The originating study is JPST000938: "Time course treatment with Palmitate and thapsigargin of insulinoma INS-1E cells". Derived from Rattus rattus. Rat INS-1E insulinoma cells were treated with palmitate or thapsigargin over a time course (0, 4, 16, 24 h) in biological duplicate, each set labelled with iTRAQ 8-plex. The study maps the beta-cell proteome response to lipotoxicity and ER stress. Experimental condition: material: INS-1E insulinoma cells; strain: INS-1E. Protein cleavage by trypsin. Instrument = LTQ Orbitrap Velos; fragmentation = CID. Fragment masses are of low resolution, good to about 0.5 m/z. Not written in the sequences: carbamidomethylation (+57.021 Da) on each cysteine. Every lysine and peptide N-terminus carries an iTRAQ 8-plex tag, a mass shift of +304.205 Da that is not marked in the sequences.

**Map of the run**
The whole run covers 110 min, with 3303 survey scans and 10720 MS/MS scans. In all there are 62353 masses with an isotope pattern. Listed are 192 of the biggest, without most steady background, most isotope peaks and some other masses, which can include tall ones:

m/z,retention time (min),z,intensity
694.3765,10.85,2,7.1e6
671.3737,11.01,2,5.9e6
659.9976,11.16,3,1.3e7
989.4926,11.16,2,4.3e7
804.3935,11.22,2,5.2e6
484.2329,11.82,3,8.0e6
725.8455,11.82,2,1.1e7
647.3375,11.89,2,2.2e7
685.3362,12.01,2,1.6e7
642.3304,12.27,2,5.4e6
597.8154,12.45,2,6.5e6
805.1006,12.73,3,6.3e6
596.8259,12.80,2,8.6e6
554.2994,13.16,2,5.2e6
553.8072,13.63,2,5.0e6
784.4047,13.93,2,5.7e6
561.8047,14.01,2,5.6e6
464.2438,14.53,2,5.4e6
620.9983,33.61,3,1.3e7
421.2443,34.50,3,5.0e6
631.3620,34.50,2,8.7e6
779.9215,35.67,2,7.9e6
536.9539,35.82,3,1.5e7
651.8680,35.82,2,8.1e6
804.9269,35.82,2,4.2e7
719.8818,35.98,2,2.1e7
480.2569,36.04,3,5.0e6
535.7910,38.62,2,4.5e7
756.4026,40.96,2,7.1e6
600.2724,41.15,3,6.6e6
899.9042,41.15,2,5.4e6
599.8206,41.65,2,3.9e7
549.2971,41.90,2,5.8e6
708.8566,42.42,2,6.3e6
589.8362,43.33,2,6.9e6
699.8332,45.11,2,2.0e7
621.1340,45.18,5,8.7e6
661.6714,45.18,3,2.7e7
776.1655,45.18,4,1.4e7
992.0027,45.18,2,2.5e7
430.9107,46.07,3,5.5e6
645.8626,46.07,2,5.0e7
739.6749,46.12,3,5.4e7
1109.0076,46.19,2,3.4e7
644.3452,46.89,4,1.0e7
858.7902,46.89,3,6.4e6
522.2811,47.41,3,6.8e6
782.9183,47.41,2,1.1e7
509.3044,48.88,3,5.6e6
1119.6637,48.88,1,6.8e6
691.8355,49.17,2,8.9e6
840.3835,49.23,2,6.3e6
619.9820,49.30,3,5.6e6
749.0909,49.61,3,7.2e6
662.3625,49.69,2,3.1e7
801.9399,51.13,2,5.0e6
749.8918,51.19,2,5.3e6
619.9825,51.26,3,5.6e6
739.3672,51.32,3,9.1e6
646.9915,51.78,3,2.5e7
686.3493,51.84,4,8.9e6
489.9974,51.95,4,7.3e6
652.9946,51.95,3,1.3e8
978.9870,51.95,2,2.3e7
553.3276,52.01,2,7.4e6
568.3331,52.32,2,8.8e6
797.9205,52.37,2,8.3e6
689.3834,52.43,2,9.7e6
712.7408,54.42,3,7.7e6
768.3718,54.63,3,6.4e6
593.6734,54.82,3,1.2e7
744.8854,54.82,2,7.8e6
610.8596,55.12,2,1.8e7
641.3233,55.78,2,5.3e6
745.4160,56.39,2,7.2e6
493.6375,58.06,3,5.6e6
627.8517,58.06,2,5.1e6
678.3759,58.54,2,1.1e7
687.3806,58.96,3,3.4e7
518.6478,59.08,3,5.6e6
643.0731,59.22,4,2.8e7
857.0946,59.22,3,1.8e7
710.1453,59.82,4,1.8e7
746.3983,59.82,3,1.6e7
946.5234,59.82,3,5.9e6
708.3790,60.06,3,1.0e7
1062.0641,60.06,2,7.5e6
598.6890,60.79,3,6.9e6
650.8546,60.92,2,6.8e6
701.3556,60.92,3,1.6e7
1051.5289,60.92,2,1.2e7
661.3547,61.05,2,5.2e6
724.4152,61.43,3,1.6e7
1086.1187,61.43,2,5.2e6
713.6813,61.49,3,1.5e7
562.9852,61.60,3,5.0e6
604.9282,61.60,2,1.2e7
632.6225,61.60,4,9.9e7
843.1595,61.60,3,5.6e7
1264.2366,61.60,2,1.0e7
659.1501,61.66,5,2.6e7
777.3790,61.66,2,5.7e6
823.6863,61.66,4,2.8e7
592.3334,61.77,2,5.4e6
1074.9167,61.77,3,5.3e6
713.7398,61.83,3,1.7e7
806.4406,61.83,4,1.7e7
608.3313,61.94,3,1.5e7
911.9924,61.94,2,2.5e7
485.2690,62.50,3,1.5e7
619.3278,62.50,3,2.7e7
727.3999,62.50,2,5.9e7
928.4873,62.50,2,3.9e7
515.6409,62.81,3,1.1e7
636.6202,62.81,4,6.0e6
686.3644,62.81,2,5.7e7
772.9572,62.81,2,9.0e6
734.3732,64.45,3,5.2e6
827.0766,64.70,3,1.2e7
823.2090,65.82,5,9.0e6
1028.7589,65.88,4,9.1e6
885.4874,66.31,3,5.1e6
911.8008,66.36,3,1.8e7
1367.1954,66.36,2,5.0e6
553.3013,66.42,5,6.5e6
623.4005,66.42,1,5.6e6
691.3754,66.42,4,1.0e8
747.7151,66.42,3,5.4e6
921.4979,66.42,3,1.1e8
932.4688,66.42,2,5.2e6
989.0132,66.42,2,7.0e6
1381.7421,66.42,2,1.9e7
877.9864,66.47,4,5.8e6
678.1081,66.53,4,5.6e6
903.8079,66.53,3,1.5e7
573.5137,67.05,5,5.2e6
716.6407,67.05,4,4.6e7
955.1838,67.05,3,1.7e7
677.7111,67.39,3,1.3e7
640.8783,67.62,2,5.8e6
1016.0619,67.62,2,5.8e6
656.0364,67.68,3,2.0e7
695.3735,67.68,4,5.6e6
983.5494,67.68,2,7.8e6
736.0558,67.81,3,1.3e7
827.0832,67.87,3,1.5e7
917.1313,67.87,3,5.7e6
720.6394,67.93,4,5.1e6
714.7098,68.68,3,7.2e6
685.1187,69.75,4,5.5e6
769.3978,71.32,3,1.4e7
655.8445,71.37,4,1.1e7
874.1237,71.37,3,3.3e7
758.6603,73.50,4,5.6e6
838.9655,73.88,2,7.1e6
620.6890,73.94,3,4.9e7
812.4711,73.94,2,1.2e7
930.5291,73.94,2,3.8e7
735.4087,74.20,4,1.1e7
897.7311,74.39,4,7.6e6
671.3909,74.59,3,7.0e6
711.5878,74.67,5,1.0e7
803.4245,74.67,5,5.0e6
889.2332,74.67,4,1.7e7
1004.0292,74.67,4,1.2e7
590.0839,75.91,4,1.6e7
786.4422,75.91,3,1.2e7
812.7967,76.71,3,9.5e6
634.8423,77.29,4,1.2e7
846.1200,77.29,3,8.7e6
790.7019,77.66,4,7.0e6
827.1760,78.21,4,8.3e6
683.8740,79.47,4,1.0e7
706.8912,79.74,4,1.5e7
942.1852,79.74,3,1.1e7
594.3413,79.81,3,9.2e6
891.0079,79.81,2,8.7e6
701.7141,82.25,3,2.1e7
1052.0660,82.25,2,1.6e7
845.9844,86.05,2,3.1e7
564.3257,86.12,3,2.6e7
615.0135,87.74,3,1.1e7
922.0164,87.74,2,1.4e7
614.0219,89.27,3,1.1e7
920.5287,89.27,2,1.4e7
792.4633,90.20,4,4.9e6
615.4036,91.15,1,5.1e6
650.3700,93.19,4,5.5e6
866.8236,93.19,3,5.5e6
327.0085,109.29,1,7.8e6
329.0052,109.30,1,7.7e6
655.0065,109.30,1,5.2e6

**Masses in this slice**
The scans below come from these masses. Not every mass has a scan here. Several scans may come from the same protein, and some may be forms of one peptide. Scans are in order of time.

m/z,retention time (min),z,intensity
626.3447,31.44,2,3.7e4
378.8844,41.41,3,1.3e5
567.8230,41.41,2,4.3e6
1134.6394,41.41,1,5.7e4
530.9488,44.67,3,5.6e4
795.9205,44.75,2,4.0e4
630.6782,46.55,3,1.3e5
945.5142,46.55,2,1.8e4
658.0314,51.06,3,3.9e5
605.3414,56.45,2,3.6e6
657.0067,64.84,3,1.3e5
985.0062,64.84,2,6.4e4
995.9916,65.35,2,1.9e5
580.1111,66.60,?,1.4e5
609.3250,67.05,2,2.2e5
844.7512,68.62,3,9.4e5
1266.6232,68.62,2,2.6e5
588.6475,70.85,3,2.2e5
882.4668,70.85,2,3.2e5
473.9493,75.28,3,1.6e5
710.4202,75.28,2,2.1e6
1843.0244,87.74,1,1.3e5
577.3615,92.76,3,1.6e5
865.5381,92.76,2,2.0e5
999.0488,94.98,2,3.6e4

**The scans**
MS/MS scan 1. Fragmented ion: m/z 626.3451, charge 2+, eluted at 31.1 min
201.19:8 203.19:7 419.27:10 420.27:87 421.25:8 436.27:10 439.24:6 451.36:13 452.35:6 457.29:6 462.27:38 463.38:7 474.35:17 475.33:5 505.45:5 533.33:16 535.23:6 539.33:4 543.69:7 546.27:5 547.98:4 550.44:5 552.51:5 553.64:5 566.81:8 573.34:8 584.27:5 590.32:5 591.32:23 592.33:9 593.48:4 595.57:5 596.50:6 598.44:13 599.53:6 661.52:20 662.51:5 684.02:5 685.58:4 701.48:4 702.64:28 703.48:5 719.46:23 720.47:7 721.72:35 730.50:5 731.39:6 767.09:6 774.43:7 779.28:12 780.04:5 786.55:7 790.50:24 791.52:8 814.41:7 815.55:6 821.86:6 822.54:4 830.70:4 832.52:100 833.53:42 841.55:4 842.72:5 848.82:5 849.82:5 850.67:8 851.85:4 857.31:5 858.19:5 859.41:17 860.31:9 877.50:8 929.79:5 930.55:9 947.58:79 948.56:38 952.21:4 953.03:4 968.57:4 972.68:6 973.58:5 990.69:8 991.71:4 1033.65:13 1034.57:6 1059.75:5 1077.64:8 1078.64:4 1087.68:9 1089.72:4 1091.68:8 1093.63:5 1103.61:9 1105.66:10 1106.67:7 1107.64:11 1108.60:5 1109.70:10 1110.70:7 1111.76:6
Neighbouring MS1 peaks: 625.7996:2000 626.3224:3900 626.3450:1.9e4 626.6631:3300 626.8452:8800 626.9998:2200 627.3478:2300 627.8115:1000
Annotation: 832.52: y7, 420.27: b1, 833.53: y7 iso1, 462.27: y4, 790.50: b4, 719.46: y6, 591.32: y5, 661.52: b3, 859.41: b5-H2O, 533.33: b2, 592.33: y5 iso1, 860.31: b5-H2O iso1, 421.25: b1 iso1, 877.50: b5, 1077.64: b7, 791.52: b4 iso1, 990.69: b6, 573.34: y5-H2O, 720.47: y6 iso1, 463.38: y4 iso1, 662.51: b3 iso1, 505.45: a2, 991.71: b6 iso1, 1078.64: b7 iso1, 701.48: y6-H2O
Possible sequences:
1. DLQESISR | 99%
From: Ubiquitin carboxyl-terminal hydrolase 25 (Usp25, A0A8I5ZPF8, Rattus norvegicus)

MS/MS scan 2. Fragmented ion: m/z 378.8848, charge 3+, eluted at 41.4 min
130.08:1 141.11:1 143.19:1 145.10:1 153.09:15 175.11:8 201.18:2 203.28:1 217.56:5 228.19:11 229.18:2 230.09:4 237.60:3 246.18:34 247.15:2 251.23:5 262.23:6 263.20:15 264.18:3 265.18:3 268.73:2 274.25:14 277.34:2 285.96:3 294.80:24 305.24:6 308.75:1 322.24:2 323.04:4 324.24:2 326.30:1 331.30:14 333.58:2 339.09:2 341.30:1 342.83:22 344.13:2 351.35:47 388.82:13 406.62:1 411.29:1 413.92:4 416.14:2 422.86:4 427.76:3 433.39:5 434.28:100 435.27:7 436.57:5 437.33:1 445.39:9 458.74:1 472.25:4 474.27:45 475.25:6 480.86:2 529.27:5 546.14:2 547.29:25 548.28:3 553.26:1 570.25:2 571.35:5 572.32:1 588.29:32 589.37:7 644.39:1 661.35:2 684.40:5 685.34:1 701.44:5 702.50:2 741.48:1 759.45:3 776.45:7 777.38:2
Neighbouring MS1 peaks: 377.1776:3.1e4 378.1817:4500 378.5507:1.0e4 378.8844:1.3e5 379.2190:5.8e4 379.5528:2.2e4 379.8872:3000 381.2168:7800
Annotation: 434.28: b1, 351.35: y6 2+, 474.27: y4, 246.18: y2, 588.29: y5, 547.29: b2, 294.80: y5 2+, 331.30: b3 2+, 274.25: b2 2+, 388.82: b4 2+, 228.19: y2-H2O, 445.39: b5 2+, 175.11: y1, 776.45: b4, 589.37: y5 iso1, 435.27: b1 iso1, 475.25: y4 iso1, 701.44: y6, 684.40: y6-NH3, 548.28: b2 iso1, 237.60: y4 2+, 777.38: b4 iso1, 702.50: y6 iso1, 685.34: y6-NH3 iso1
Possible sequences:
1. ELNDLAR | 99%
From: Ubiquitin-conjugating enzyme E2 D2 (Ube2d2, P62839, Rattus norvegicus)

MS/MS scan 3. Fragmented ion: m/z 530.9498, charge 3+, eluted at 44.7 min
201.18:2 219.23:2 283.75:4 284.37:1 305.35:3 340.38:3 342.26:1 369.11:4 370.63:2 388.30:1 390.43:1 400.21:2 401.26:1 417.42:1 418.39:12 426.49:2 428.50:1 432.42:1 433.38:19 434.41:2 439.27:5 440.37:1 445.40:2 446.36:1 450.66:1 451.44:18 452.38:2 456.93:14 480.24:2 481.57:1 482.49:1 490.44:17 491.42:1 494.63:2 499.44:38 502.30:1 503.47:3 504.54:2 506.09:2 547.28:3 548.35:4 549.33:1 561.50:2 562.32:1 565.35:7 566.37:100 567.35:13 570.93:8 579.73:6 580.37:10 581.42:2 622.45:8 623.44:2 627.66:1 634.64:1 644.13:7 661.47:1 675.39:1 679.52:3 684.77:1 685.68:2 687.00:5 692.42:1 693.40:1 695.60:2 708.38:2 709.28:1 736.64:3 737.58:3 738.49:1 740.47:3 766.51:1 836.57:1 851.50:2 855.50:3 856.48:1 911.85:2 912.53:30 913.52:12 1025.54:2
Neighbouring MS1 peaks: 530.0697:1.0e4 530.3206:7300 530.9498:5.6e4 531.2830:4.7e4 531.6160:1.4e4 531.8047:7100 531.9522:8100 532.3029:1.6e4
Annotation: 566.37: y2, 912.53: b5, 433.38: b1, 451.44: y1, 456.93: b5 2+, 567.35: y2 iso1, 913.52: b5 iso1, 283.75: y2 2+, 369.11: y4 2+, 548.35: y2-H2O, 740.47: b3, 736.64: y4, 340.38: y3 2+, 679.52: y3, 855.50: b4, 452.38: y1 iso1, 1025.54: b6, 851.50: y5, 856.48: b4 iso1, 549.33: y2-H2O iso1
Possible sequences:
1. QFCDGIDK | 99%
From: Pleckstrin homology-like domain, family B, member 2 (Phldb2, D4A779, Rattus norvegicus)

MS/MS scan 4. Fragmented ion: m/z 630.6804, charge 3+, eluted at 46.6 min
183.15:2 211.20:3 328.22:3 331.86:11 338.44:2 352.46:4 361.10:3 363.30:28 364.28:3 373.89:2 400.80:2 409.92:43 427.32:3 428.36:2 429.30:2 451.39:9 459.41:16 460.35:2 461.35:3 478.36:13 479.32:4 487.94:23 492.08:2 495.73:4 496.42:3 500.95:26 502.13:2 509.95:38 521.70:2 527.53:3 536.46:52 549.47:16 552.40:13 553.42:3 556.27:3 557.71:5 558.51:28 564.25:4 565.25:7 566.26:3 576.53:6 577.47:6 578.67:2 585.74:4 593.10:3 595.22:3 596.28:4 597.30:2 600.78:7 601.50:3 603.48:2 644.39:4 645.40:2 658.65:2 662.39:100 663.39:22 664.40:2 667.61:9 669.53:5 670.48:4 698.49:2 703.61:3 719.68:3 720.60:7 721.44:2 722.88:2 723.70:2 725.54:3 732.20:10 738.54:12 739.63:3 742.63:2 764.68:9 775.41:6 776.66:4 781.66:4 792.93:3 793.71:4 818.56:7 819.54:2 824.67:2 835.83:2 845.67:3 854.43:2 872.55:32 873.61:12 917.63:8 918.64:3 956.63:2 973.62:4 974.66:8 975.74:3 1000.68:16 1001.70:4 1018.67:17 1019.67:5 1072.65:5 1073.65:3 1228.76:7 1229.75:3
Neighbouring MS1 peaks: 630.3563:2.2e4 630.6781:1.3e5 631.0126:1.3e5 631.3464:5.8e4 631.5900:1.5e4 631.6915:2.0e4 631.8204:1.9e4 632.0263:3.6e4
Annotation: 662.39: y6, 536.46: y10 2+, 409.92: b4 2+, 509.95: b6 2+, 872.55: y8, 363.30: y3, 558.51: b7 2+, 500.95: b6-H2O 2+, 1018.67: b6, 1000.68: b6-H2O, 459.41: b5 2+, 549.47: b7-H2O 2+, 478.36: y4, 873.61: y8 iso1, 331.86: y6 2+, 764.68: b11 2+, 917.63: b5, 565.25: y5, 818.56: b4, 1228.76: b8, 775.41: y7, 1019.67: b6 iso1, 1072.65: y10, 644.39: y6-H2O, 973.62: y9, 479.32: y4 iso1, 703.61: b3, 566.26: y5 iso1, 918.64: b5 iso1, 1073.65: y10 iso1, 364.28: y3 iso1, 1229.75: b8 iso1, 461.35: b1, 819.54: b4 iso1
Possible sequences:
1. RIEDVTPIPSDSTR | 99%
From: Small ribosomal subunit protein uS11 (Rps14, P13471, Rattus norvegicus)

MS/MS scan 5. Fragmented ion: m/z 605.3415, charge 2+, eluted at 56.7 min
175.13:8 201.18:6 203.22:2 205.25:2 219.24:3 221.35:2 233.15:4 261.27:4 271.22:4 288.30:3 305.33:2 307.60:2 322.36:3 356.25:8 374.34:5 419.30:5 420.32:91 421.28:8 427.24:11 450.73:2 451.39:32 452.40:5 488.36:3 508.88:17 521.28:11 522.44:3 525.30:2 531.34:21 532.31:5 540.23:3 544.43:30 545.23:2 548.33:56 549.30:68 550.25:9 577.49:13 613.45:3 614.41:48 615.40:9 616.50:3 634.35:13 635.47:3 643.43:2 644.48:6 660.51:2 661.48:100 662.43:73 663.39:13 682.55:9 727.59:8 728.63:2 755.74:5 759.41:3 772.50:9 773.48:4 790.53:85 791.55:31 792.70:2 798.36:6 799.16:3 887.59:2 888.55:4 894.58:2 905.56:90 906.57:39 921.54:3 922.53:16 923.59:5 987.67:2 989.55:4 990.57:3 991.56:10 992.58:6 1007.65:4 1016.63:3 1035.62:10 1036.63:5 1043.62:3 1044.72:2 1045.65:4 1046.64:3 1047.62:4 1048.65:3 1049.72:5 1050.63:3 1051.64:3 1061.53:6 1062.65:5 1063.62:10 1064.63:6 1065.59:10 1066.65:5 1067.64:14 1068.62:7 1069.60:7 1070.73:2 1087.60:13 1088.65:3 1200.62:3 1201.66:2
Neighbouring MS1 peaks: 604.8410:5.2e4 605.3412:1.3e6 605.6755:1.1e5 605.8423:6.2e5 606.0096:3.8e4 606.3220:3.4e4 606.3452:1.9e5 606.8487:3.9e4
Annotation: 661.48: y5, 420.32: b1, 790.53: y6, 549.30: b2, 548.33: y4, 451.39: y3, 791.55: y6 iso1, 531.34: b2-H2O or y4-NH3, 922.53: b5, 634.35: a3, 521.28: a2, 1035.62: b6, 772.50: y6-H2O, 550.25: b2 iso1, 421.28: b1 iso1, 175.13: y1, 1036.63: b6 iso1, 452.40: y3 iso1, 923.59: b5 iso1, 271.22: y2-NH3, 1007.65: a6, 288.30: y2, 759.41: b4, 894.58: a5, 643.43: y5-H2O
Possible sequences:
1. DEIPYLR | 50%
2. DELPYLR | 50%
From: Cytosol aminopeptidase (Lap3, Q68FS4, Rattus norvegicus) (or a close relative)

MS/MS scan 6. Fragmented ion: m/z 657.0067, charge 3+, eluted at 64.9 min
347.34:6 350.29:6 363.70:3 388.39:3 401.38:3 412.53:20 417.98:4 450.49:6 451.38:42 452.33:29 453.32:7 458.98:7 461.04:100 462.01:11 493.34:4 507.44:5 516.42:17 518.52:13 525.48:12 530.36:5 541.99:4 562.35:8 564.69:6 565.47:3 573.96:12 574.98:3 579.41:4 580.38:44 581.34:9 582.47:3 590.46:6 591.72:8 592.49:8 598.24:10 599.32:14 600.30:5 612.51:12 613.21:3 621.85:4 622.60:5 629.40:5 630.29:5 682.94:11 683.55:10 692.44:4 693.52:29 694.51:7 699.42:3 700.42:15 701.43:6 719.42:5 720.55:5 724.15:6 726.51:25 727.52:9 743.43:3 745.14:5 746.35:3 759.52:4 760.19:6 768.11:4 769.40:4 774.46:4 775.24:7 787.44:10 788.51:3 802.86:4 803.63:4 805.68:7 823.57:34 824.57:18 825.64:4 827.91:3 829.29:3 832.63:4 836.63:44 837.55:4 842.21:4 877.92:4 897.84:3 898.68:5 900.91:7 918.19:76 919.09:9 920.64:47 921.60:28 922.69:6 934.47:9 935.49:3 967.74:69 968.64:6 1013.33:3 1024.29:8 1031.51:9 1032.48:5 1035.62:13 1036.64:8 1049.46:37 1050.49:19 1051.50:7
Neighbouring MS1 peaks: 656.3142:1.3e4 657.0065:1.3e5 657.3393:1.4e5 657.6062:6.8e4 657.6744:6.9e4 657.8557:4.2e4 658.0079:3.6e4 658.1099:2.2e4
Annotation: 461.04: y8 2+, 920.64: y8, 1049.46: b6, 823.57: y7, 921.60: y8 iso1, 726.51: y6, 412.53: y7 2+, 1050.49: b6 iso1, 824.57: y7 iso1, 700.42: b3, 599.32: b2, 518.52: y9 2+, 1035.62: y9, 573.96: b7 2+, 525.48: b6 2+, 787.44: b4, 727.52: y6 iso1, 1031.51: b6-H2O, 934.47: b5, 1036.64: y9 iso1, 701.43: b3 iso1, 629.40: y5, 530.36: y4, 600.30: b2 iso1, 1032.48: b6-H2O iso1, 769.40: b4-H2O, 788.51: b4 iso1, 401.38: y3, 935.49: b5 iso1
Possible sequences:
1. M[Oxidation]FTSM[Oxidation]DPPPVELIR | 99%
From: Negative elongation factor complex member C/D (Nelfcd, A0A8I6B5Y3, Rattus norvegicus)

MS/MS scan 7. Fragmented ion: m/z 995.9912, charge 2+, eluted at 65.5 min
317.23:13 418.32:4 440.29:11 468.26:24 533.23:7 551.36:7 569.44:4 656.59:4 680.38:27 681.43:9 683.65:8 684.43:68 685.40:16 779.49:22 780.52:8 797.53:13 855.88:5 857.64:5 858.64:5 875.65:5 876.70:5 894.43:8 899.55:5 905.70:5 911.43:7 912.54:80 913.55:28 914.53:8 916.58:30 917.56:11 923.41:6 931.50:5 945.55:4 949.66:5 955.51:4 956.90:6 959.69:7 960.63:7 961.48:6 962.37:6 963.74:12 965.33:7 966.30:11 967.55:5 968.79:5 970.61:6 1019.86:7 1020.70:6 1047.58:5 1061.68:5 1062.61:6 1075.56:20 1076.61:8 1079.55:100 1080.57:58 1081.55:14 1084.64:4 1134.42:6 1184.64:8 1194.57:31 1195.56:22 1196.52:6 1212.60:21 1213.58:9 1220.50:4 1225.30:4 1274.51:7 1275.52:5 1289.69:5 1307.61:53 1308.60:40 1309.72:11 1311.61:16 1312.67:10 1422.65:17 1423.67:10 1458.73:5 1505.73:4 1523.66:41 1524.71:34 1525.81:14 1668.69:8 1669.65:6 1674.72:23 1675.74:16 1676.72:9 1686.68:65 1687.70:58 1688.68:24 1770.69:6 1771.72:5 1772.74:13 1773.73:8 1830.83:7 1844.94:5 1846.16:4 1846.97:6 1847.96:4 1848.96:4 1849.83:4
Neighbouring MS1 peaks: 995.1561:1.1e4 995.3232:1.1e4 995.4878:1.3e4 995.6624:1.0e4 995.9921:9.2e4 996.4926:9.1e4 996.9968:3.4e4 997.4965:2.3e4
Annotation: 1079.55: y9, 912.54: b5, 684.43: b3, 1080.57: y9 iso1, 1307.61: y11, 1523.66: y13, 1308.60: y11 iso1, 1524.71: y13 iso1, 1194.57: y10, 916.58: y8, 913.55: b5 iso1, 680.38: y6, 468.26: b1, 1674.72: b11, 1195.56: y10 iso1, 779.49: b4-H2O or y7, 1212.60: b7, 1075.56: b6, 1422.65: y12, 1675.74: b11 iso1, 1311.61: b8, 685.40: b3 iso1, 317.23: y3, 797.53: b4, 917.56: y8 iso1, 440.29: a1, 1423.67: y12 iso1, 1312.67: b8 iso1, 1213.58: b7 iso1, 681.43: y6 iso1, 1076.61: b6 iso1, 1184.64: a7, 894.43: b5-H2O, 533.23: y5, 551.36: b2-H2O, 1062.61: y9-NH3, 1458.73: b9, 899.55: y8-NH3, 1289.69: y11-H2O, 1047.58: a6, 569.44: b2, 1505.73: y13-H2O
Possible sequences:
1. YTDIDYHVFTDAAR | 99%
From: GPI alpha-1,4-mannosyltransferase I, catalytic subunit (Pigm, Q9EQY6, Rattus norvegicus)

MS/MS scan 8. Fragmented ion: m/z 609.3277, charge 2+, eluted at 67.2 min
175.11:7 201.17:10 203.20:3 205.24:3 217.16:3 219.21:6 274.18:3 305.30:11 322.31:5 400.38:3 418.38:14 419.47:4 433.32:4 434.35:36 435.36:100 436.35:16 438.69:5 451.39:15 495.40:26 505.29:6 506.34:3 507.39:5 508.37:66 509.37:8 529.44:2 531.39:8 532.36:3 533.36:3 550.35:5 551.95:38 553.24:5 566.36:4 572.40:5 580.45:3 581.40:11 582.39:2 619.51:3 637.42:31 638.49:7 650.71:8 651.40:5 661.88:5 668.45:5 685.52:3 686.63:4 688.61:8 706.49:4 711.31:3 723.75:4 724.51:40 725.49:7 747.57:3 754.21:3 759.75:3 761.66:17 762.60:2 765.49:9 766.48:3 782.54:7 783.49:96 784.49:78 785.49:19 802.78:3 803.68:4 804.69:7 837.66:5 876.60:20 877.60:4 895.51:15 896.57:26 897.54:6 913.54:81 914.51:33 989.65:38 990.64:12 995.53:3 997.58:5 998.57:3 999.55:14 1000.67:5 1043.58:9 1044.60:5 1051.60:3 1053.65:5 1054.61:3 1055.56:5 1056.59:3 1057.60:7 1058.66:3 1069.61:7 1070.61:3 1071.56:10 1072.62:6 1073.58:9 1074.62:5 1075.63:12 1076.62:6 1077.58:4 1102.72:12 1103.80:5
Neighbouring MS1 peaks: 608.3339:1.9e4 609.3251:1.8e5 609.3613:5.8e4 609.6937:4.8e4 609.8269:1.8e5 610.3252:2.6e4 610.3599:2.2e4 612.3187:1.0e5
Annotation: 435.36: y3, 783.49: b4, 784.49: y6, 434.35: b1, 637.42: y5, 896.57: b5, 785.49: y6 iso1, 436.35: y3 iso1, 418.38: y3-NH3, 581.40: b2, 305.30: y2-NH3, 1043.58: b6, 765.49: b4-H2O, 638.49: y5 iso1, 175.11: y1, 897.54: b5 iso1, 322.31: y2, 550.35: y4, 1044.60: b6 iso1, 668.45: b3, 419.47: y3-NH3 iso1, 533.36: y4-NH3, 582.39: b2 iso1
Possible sequences:
1. EFSDIFR | 90%
From: Vesicle-fusing ATPase (Nsf, Q9QUL6, Rattus norvegicus)

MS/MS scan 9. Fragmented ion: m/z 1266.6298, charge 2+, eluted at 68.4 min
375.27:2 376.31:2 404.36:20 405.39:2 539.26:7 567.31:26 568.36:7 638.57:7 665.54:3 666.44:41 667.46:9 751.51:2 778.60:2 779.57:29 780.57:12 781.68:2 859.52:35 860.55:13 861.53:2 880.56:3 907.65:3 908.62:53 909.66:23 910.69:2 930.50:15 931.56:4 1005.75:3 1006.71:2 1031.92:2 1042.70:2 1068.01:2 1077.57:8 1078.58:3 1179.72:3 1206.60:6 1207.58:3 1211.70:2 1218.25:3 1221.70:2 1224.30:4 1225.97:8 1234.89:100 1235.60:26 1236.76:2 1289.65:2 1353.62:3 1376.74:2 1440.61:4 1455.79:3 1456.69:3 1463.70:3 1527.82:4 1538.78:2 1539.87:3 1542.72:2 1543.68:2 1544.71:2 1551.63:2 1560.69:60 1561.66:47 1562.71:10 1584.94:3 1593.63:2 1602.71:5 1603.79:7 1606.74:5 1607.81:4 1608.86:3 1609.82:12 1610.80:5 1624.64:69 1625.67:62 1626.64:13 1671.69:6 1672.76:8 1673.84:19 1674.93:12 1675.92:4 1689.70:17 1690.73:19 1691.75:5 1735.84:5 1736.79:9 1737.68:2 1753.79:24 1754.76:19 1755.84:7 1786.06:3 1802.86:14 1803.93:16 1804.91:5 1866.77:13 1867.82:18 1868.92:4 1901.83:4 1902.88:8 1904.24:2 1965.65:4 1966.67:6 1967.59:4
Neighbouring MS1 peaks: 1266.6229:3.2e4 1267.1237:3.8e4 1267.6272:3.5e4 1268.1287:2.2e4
Annotation: 1624.64: y14, 1625.67: y14 iso1, 908.62: b5, 666.44: b3, 859.52: y7, 779.57: b4, 567.31: b2, 1753.79: y15, 909.66: b5 iso1, 404.36: b1, 1673.84: b12, 1754.76: y15 iso1, 1867.82: y16 iso1, 930.50: y8, 1866.77: y16, 860.55: y7 iso1, 780.57: b4 iso1, 1674.93: b12 iso1, 667.46: b3 iso1, 1736.79: y15-NH3, 1902.88: a14, 1077.57: y9, 568.36: b2 iso1, 638.57: a3, 1206.60: y10, 1606.74: y14-H2O, 1735.84: y15-H2O, 1602.71: b11, 931.56: y8 iso1, 1440.61: y12, 1527.82: y13, 1179.72: b8, 880.56: a5, 1456.69: b10 iso1, 1078.58: y9 iso1, 1005.75: b6, 1455.79: b10, 1207.58: y10 iso1, 1353.62: y11, 1584.94: b11-H2O, 376.31: a1, 375.27: y3, 405.39: b1 iso1, 751.51: a4, 1006.71: b6 iso1, 1737.68: y15-NH3 iso1
Possible sequences:
1. VYVIEPSSM[Oxidation]EFAPCQVEAR | 90%
From: Nuclear pore membrane glycoprotein 210 (Nup210, P11654, Rattus norvegicus)

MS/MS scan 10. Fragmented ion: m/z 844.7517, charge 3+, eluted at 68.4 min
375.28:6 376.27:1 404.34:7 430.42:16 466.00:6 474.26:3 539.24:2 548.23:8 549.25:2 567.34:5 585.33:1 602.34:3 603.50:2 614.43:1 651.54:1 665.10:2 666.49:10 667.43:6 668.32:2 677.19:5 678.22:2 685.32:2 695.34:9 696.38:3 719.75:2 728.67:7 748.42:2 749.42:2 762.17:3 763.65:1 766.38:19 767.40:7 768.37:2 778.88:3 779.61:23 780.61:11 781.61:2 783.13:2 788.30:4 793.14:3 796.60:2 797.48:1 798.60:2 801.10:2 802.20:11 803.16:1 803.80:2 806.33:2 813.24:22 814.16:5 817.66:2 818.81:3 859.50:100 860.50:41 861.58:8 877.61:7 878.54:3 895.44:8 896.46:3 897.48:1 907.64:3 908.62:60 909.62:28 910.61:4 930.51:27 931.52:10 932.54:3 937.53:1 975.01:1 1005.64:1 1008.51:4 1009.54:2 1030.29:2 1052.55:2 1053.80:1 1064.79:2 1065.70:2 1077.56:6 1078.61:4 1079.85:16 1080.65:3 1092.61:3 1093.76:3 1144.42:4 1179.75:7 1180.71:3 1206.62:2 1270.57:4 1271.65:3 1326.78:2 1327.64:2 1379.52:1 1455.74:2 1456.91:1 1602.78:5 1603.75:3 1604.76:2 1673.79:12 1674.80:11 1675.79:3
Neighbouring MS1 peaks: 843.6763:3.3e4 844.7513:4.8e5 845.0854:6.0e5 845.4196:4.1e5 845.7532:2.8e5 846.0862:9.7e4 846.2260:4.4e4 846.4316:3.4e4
The same neutral mass as scan 9, at another charge and at about the same time. Shared peaks include that scan's b8, b11, b12, y3, y7, y8, y9 and y10.
Annotation: 859.50: y7, 908.62: b5, 860.50: y7 iso1, 909.62: b5 iso1, 930.51: y8, 779.61: b4, 813.24: y14 2+, 1079.85: b16 2+, 430.42: y7 2+, 1673.79: b12, 1674.80: b12 iso1, 780.61: b4 iso1, 802.20: b11 2+, 931.52: y8 iso1, 666.49: b3, 404.34: b1, 728.67: b10 2+, 1179.75: b8, 1077.56: y9, 667.43: b3 iso1, 375.28: y3, 567.34: b2, 1602.78: b11, 1078.61: y9 iso1, 602.34: y5, 1180.71: b8 iso1, 1603.75: b11 iso1, 474.26: y4, 1092.61: b7, 1206.62: y10, 1326.78: b9, 1327.64: b9 iso1, 603.50: y5 iso1, 376.27: y3 iso1
Possible sequences:
1. VYVIEPSSM[Oxidation]EFAPCQVEAR | 99%
From: Nuclear pore membrane glycoprotein 210 (Nup210, P11654, Rattus norvegicus)

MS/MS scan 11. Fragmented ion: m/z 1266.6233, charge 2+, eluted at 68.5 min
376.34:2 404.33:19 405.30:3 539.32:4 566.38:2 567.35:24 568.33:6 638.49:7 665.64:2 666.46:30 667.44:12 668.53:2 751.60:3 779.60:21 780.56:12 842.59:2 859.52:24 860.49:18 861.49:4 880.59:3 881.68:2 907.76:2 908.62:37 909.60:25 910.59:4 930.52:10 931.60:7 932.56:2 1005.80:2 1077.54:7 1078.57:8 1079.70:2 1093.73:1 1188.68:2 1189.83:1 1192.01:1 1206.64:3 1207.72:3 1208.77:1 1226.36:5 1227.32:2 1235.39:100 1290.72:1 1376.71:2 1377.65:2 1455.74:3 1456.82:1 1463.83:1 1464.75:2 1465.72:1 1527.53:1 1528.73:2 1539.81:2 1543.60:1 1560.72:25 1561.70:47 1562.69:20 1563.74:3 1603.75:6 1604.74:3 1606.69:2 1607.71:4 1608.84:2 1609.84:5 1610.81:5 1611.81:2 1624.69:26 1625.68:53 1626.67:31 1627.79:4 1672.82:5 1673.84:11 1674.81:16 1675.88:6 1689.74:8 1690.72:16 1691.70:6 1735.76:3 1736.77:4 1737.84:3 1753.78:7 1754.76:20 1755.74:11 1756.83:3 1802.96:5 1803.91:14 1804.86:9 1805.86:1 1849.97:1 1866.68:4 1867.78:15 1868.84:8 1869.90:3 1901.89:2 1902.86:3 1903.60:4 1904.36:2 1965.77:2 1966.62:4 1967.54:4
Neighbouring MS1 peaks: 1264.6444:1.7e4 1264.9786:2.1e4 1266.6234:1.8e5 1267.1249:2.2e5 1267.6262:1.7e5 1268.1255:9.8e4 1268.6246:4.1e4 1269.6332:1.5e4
The same neutral mass as scan 10, in a different charge state and at about the same time. The peaks in common include scan 10's b3, b4, b5, b12, y7, y8, y9 and y10.
Annotation: 908.62: b5, 666.46: b3, 1624.69: y14, 909.60: b5 iso1, 567.35: b2, 859.52: y7, 779.60: b4, 404.33: b1, 667.44: b3 iso1, 780.56: b4 iso1, 1673.84: b12, 930.52: y8, 1077.54: y9, 1753.78: y15, 638.49: a3, 931.60: y8 iso1, 568.33: b2 iso1, 1736.77: y15-NH3, 1607.71: y14-NH3, 405.30: b1 iso1, 1735.76: y15-H2O, 751.60: a4, 880.59: a5, 1737.84: y15-NH3 iso1, 1206.64: y10, 1455.74: b10, 376.34: a1, 1608.84: y14-NH3 iso1, 1456.82: b10 iso1
Possible sequences:
1. VYVIEPSSM[Oxidation]EFAPCQVEAR | 99%
From: Nuclear pore membrane glycoprotein 210 (Nup210, P11654, Rattus norvegicus)

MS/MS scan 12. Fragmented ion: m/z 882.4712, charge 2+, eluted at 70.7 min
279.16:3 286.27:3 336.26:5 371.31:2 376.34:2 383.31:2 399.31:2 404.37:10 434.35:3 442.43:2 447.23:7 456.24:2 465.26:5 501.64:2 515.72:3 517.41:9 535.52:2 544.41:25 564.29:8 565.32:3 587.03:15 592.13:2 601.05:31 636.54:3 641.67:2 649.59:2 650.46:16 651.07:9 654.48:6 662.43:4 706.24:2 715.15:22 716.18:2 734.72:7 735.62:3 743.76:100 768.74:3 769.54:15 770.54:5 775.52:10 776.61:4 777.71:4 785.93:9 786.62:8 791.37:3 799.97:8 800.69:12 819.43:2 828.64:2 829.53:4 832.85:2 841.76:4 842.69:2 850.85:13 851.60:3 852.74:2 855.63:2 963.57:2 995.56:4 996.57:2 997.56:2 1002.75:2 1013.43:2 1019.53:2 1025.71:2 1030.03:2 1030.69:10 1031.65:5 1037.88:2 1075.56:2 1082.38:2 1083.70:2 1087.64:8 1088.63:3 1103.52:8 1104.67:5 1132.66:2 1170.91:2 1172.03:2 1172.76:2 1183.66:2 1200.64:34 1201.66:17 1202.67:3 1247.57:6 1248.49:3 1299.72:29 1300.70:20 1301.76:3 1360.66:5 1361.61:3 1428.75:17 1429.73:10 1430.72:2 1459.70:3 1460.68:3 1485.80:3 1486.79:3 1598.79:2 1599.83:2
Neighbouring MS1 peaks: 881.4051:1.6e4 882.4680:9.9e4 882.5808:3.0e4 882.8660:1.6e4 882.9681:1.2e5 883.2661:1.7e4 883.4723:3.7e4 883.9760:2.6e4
Annotation: 743.76: b11 2+, 1200.64: b8, 601.05: b8 2+, 1299.72: b9, 544.41: b7 2+, 715.15: b10 2+, 1300.70: b9 iso1, 1201.66: b8 iso1, 1428.75: b10, 650.46: b9 2+, 769.54: b4, 1429.73: b10 iso1, 404.37: b1, 1030.69: b6, 517.41: b2, 1087.64: b7, 564.29: y5, 799.97: b12 2+, 447.23: y4-H2O, 654.48: b3, 1247.57: y11, 465.26: y4, 770.54: b4 iso1, 1031.65: b6 iso1, 336.26: y3, 1360.66: y12, 995.56: y9, 1088.63: b7 iso1, 1248.49: y11 iso1, 279.16: y2, 1485.80: b11, 1486.79: b11 iso1, 1361.61: y12 iso1, 565.32: y5 iso1, 636.54: b3-H2O, 1599.83: b12 iso1, 855.63: a5, 996.57: y9 iso1, 1172.76: a8, 1598.79: b12, 376.34: a1, 1183.66: b8-NH3
Possible sequences:
1. VIHDNFGIVEGLM[Oxidation] | 99%
From: Glyceraldehyde-3-phosphate dehydrogenase (Gapdh, P04797, Rattus norvegicus)

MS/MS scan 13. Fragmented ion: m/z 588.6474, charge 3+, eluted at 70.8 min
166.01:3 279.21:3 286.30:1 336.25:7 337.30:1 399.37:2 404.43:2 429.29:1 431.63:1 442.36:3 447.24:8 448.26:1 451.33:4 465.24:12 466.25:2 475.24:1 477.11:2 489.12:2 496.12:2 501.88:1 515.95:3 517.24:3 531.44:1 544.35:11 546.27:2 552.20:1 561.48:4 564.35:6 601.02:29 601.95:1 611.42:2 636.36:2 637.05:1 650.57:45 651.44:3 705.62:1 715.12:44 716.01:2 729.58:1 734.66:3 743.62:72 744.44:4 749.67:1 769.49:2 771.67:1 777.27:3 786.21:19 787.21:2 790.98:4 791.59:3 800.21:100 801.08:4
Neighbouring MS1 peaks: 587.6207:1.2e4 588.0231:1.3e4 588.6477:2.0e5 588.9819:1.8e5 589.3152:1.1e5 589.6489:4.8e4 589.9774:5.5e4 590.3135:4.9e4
The same neutral mass as scan 12, in a different charge state and at about the same time. Recurring here: that scan's b9 2+, b10 2+, b11 2+, b12 2+, y2, y3, y4 and y5.
Annotation: 800.21: b12 2+, 743.62: b11 2+, 650.57: b9 2+, 715.12: b10 2+, 601.02: b8 2+, 465.24: y4, 544.35: b7 2+, 447.24: y4-H2O, 336.25: y3, 564.35: y5, 790.98: b12-H2O 2+, 279.21: y2, 442.36: b5 2+, 515.95: b6 2+, 166.01: y1, 466.25: y4 iso1, 404.43: b1, 448.26: y4-H2O iso1
Possible sequences:
1. VIHDNFGIVEGLM[Oxidation] | 99%
From: Glyceraldehyde-3-phosphate dehydrogenase (Gapdh, P04797, Rattus norvegicus)

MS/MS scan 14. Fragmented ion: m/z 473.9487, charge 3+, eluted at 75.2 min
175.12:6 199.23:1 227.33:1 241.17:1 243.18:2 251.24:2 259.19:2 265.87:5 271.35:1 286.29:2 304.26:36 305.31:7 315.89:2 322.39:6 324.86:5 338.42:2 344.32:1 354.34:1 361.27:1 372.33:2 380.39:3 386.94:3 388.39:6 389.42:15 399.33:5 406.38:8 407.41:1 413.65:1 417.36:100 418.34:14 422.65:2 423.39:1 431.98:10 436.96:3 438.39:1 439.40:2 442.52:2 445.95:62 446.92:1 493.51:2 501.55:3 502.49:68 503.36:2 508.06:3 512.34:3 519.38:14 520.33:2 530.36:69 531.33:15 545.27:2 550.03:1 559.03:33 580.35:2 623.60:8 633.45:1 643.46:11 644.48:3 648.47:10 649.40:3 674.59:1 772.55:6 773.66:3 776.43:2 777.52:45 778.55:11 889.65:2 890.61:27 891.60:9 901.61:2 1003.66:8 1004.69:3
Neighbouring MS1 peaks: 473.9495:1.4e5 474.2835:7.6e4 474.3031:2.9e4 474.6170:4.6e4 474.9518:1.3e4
Annotation: 417.36: y3, 530.36: y4, 502.49: b6 2+, 445.95: b5 2+, 777.52: b4, 304.26: y2, 559.03: b7 2+, 890.61: b5, 531.33: y4 iso1, 389.42: b4 2+, 519.38: b2, 418.34: y3 iso1, 643.46: y5, 778.55: b4 iso1, 648.47: b3, 891.60: b5 iso1, 1003.66: b6, 623.60: b8 2+, 406.38: b1, 175.12: y1, 772.55: y6, 322.39: y5 2+, 399.33: y3-H2O, 265.87: y4 2+, 380.39: b4-H2O 2+, 644.48: y5 iso1, 508.06: y8 2+, 436.96: b5-H2O 2+, 773.66: y6 iso1, 386.94: y6 2+, 1004.69: b6 iso1, 649.40: b3 iso1, 520.33: b2 iso1, 493.51: b6-H2O 2+, 901.61: y7, 407.41: b1 iso1
Possible sequences:
1. TLEEILLER | 99%
From: C3H1-type domain-containing protein (Zc3h11a, A0ABK0LL44, Rattus norvegicus)

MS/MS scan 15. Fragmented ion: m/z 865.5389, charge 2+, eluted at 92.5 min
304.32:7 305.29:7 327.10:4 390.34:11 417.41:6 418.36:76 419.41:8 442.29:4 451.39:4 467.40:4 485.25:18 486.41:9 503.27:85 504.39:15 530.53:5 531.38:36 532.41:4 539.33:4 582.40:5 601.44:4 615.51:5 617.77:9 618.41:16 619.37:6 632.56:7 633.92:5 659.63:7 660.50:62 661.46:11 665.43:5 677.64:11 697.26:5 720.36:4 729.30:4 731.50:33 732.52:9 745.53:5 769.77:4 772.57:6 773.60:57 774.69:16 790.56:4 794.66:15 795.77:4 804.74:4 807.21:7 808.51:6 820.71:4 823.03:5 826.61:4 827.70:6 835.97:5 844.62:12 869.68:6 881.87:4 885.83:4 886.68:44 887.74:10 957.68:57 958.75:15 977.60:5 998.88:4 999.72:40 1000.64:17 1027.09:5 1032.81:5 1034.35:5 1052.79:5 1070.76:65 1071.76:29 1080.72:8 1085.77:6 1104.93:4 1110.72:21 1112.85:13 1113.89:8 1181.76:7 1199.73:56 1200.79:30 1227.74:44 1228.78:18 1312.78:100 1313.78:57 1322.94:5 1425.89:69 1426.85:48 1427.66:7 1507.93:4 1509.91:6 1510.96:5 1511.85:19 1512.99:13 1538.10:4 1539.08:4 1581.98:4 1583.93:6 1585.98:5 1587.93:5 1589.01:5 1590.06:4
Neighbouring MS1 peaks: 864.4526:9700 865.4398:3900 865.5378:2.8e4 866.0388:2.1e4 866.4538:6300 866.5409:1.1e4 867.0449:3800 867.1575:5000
Annotation: 1312.78: y11, 503.27: y4, 418.36: b1, 1070.76: y9, 660.50: b3, 773.60: b4, 957.68: y8, 1313.78: y11 iso1, 1199.73: y10, 886.68: b5, 1227.74: b8, 999.72: b6, 531.38: b2, 731.50: y6, 1200.79: y10 iso1, 1071.76: y9 iso1, 1228.78: b8 iso1, 485.25: y4-H2O, 1000.64: b6 iso1, 618.41: y5, 774.69: b4 iso1, 958.75: y8 iso1, 504.39: y4 iso1, 1112.85: b7, 844.62: y7, 390.34: a1, 661.46: b3 iso1, 887.74: b5 iso1, 732.52: y6 iso1, 1113.89: b7 iso1, 419.41: b1 iso1, 632.56: a3, 1181.76: y10-H2O, 619.37: y5 iso1, 745.53: a4, 1052.79: y9-H2O, 826.61: y7-H2O, 532.41: b2 iso1, 601.44: y5-NH3, 1538.10: b11-H2O
Possible sequences:
1. LLELILLDQTVR | 99%
From: Vir like m6A methyltransferase associated (Virma, D3ZKC9, Rattus norvegicus)

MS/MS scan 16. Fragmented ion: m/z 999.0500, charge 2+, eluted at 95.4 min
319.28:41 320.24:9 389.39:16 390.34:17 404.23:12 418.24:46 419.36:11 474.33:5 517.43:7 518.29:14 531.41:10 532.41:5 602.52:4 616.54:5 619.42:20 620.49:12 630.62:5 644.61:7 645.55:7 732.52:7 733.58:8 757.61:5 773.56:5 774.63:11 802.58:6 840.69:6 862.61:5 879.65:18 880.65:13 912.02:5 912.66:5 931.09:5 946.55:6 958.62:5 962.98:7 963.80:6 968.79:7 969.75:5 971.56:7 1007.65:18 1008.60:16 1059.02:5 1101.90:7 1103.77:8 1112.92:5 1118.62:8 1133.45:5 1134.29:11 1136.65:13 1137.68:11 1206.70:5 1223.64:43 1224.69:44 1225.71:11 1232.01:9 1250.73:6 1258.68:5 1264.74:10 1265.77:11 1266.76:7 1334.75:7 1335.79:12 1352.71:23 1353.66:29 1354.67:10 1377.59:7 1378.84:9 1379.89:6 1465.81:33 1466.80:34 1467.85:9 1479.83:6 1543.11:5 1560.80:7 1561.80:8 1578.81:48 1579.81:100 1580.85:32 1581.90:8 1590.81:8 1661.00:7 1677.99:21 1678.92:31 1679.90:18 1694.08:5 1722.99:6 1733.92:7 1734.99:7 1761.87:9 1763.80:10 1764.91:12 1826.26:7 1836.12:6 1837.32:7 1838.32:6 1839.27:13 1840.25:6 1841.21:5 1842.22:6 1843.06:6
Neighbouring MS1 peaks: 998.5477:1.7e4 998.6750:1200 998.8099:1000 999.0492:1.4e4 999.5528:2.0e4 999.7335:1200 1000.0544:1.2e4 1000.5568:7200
Annotation: 1579.81: y13, 418.24: b1, 1223.64: y10, 1466.80: y12, 1580.85: y13 iso1, 1352.71: y11, 390.34: a1, 1136.65: y9, 1137.68: y9 iso1, 419.36: b1 iso1, 774.63: b4, 531.41: b2, 1467.85: y12 iso1, 1118.62: y9-H2O, 1561.80: y13-H2O, 1334.75: y11-H2O, 1206.70: y10-NH3
Possible sequences:
1. LLNESAREELYSLR | 50%
2. anything else | 50%
From: Dynein, axonemal, heavy chain 10 (Dnah10, A0A8I6A269, Rattus norvegicus), if the peptide is right

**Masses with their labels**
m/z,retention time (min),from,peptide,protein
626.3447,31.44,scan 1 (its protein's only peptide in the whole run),DLQESISR,Usp25 (rests on one peptide)
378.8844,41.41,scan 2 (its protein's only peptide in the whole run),ELNDLAR,Ube2d2 (rests on one peptide)
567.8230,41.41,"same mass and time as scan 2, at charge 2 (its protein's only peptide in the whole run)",ELNDLAR,Ube2d2 (rests on one peptide)
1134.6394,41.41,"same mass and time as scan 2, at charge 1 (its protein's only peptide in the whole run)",ELNDLAR,Ube2d2 (rests on one peptide)
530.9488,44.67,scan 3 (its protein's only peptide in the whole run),QFCDGIDK,Phldb2 (rests on one peptide)
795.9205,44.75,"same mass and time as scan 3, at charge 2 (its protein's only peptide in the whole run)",QFCDGIDK,Phldb2 (rests on one peptide)
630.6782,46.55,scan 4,RIEDVTPIPSDSTR,Rps14
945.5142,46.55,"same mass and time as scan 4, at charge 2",RIEDVTPIPSDSTR,Rps14
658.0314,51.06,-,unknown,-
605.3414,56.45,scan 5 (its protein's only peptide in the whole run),DEIPYLR (I or L uncertain),Lap3 (or a close relative) (rests on one peptide)
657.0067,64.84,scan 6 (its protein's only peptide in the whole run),M[Oxidation]FTSM[Oxidation]DPPPVELIR,Nelfcd (rests on one peptide)
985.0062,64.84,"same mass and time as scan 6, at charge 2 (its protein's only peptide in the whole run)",M[Oxidation]FTSM[Oxidation]DPPPVELIR,Nelfcd (rests on one peptide)
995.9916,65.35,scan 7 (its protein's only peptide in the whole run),YTDIDYHVFTDAAR,Pigm (rests on one peptide)
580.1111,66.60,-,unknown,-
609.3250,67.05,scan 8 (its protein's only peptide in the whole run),EFSDIFR,Nsf (rests on one peptide)
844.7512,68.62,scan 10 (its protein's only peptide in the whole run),VYVIEPSSM[Oxidation]EFAPCQVEAR,Nup210 (rests on one peptide)
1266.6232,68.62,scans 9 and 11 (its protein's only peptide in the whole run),VYVIEPSSM[Oxidation]EFAPCQVEAR,Nup210 (rests on one peptide)
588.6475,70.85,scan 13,VIHDNFGIVEGLM[Oxidation],Gapdh
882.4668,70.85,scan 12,VIHDNFGIVEGLM[Oxidation],Gapdh
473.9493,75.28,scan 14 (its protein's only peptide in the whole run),TLEEILLER,Zc3h11a (rests on one peptide)
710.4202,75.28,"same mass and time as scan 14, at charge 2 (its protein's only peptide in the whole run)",TLEEILLER,Zc3h11a (rests on one peptide)
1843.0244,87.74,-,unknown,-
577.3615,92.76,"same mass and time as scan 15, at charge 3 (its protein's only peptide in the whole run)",LLELILLDQTVR,Virma (rests on one peptide)
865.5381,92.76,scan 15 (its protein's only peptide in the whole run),LLELILLDQTVR,Virma (rests on one peptide)
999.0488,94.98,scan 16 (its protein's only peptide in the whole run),LLNESAREELYSLR (only a guess),"Dnah10, if the peptide is right (rests on one peptide)"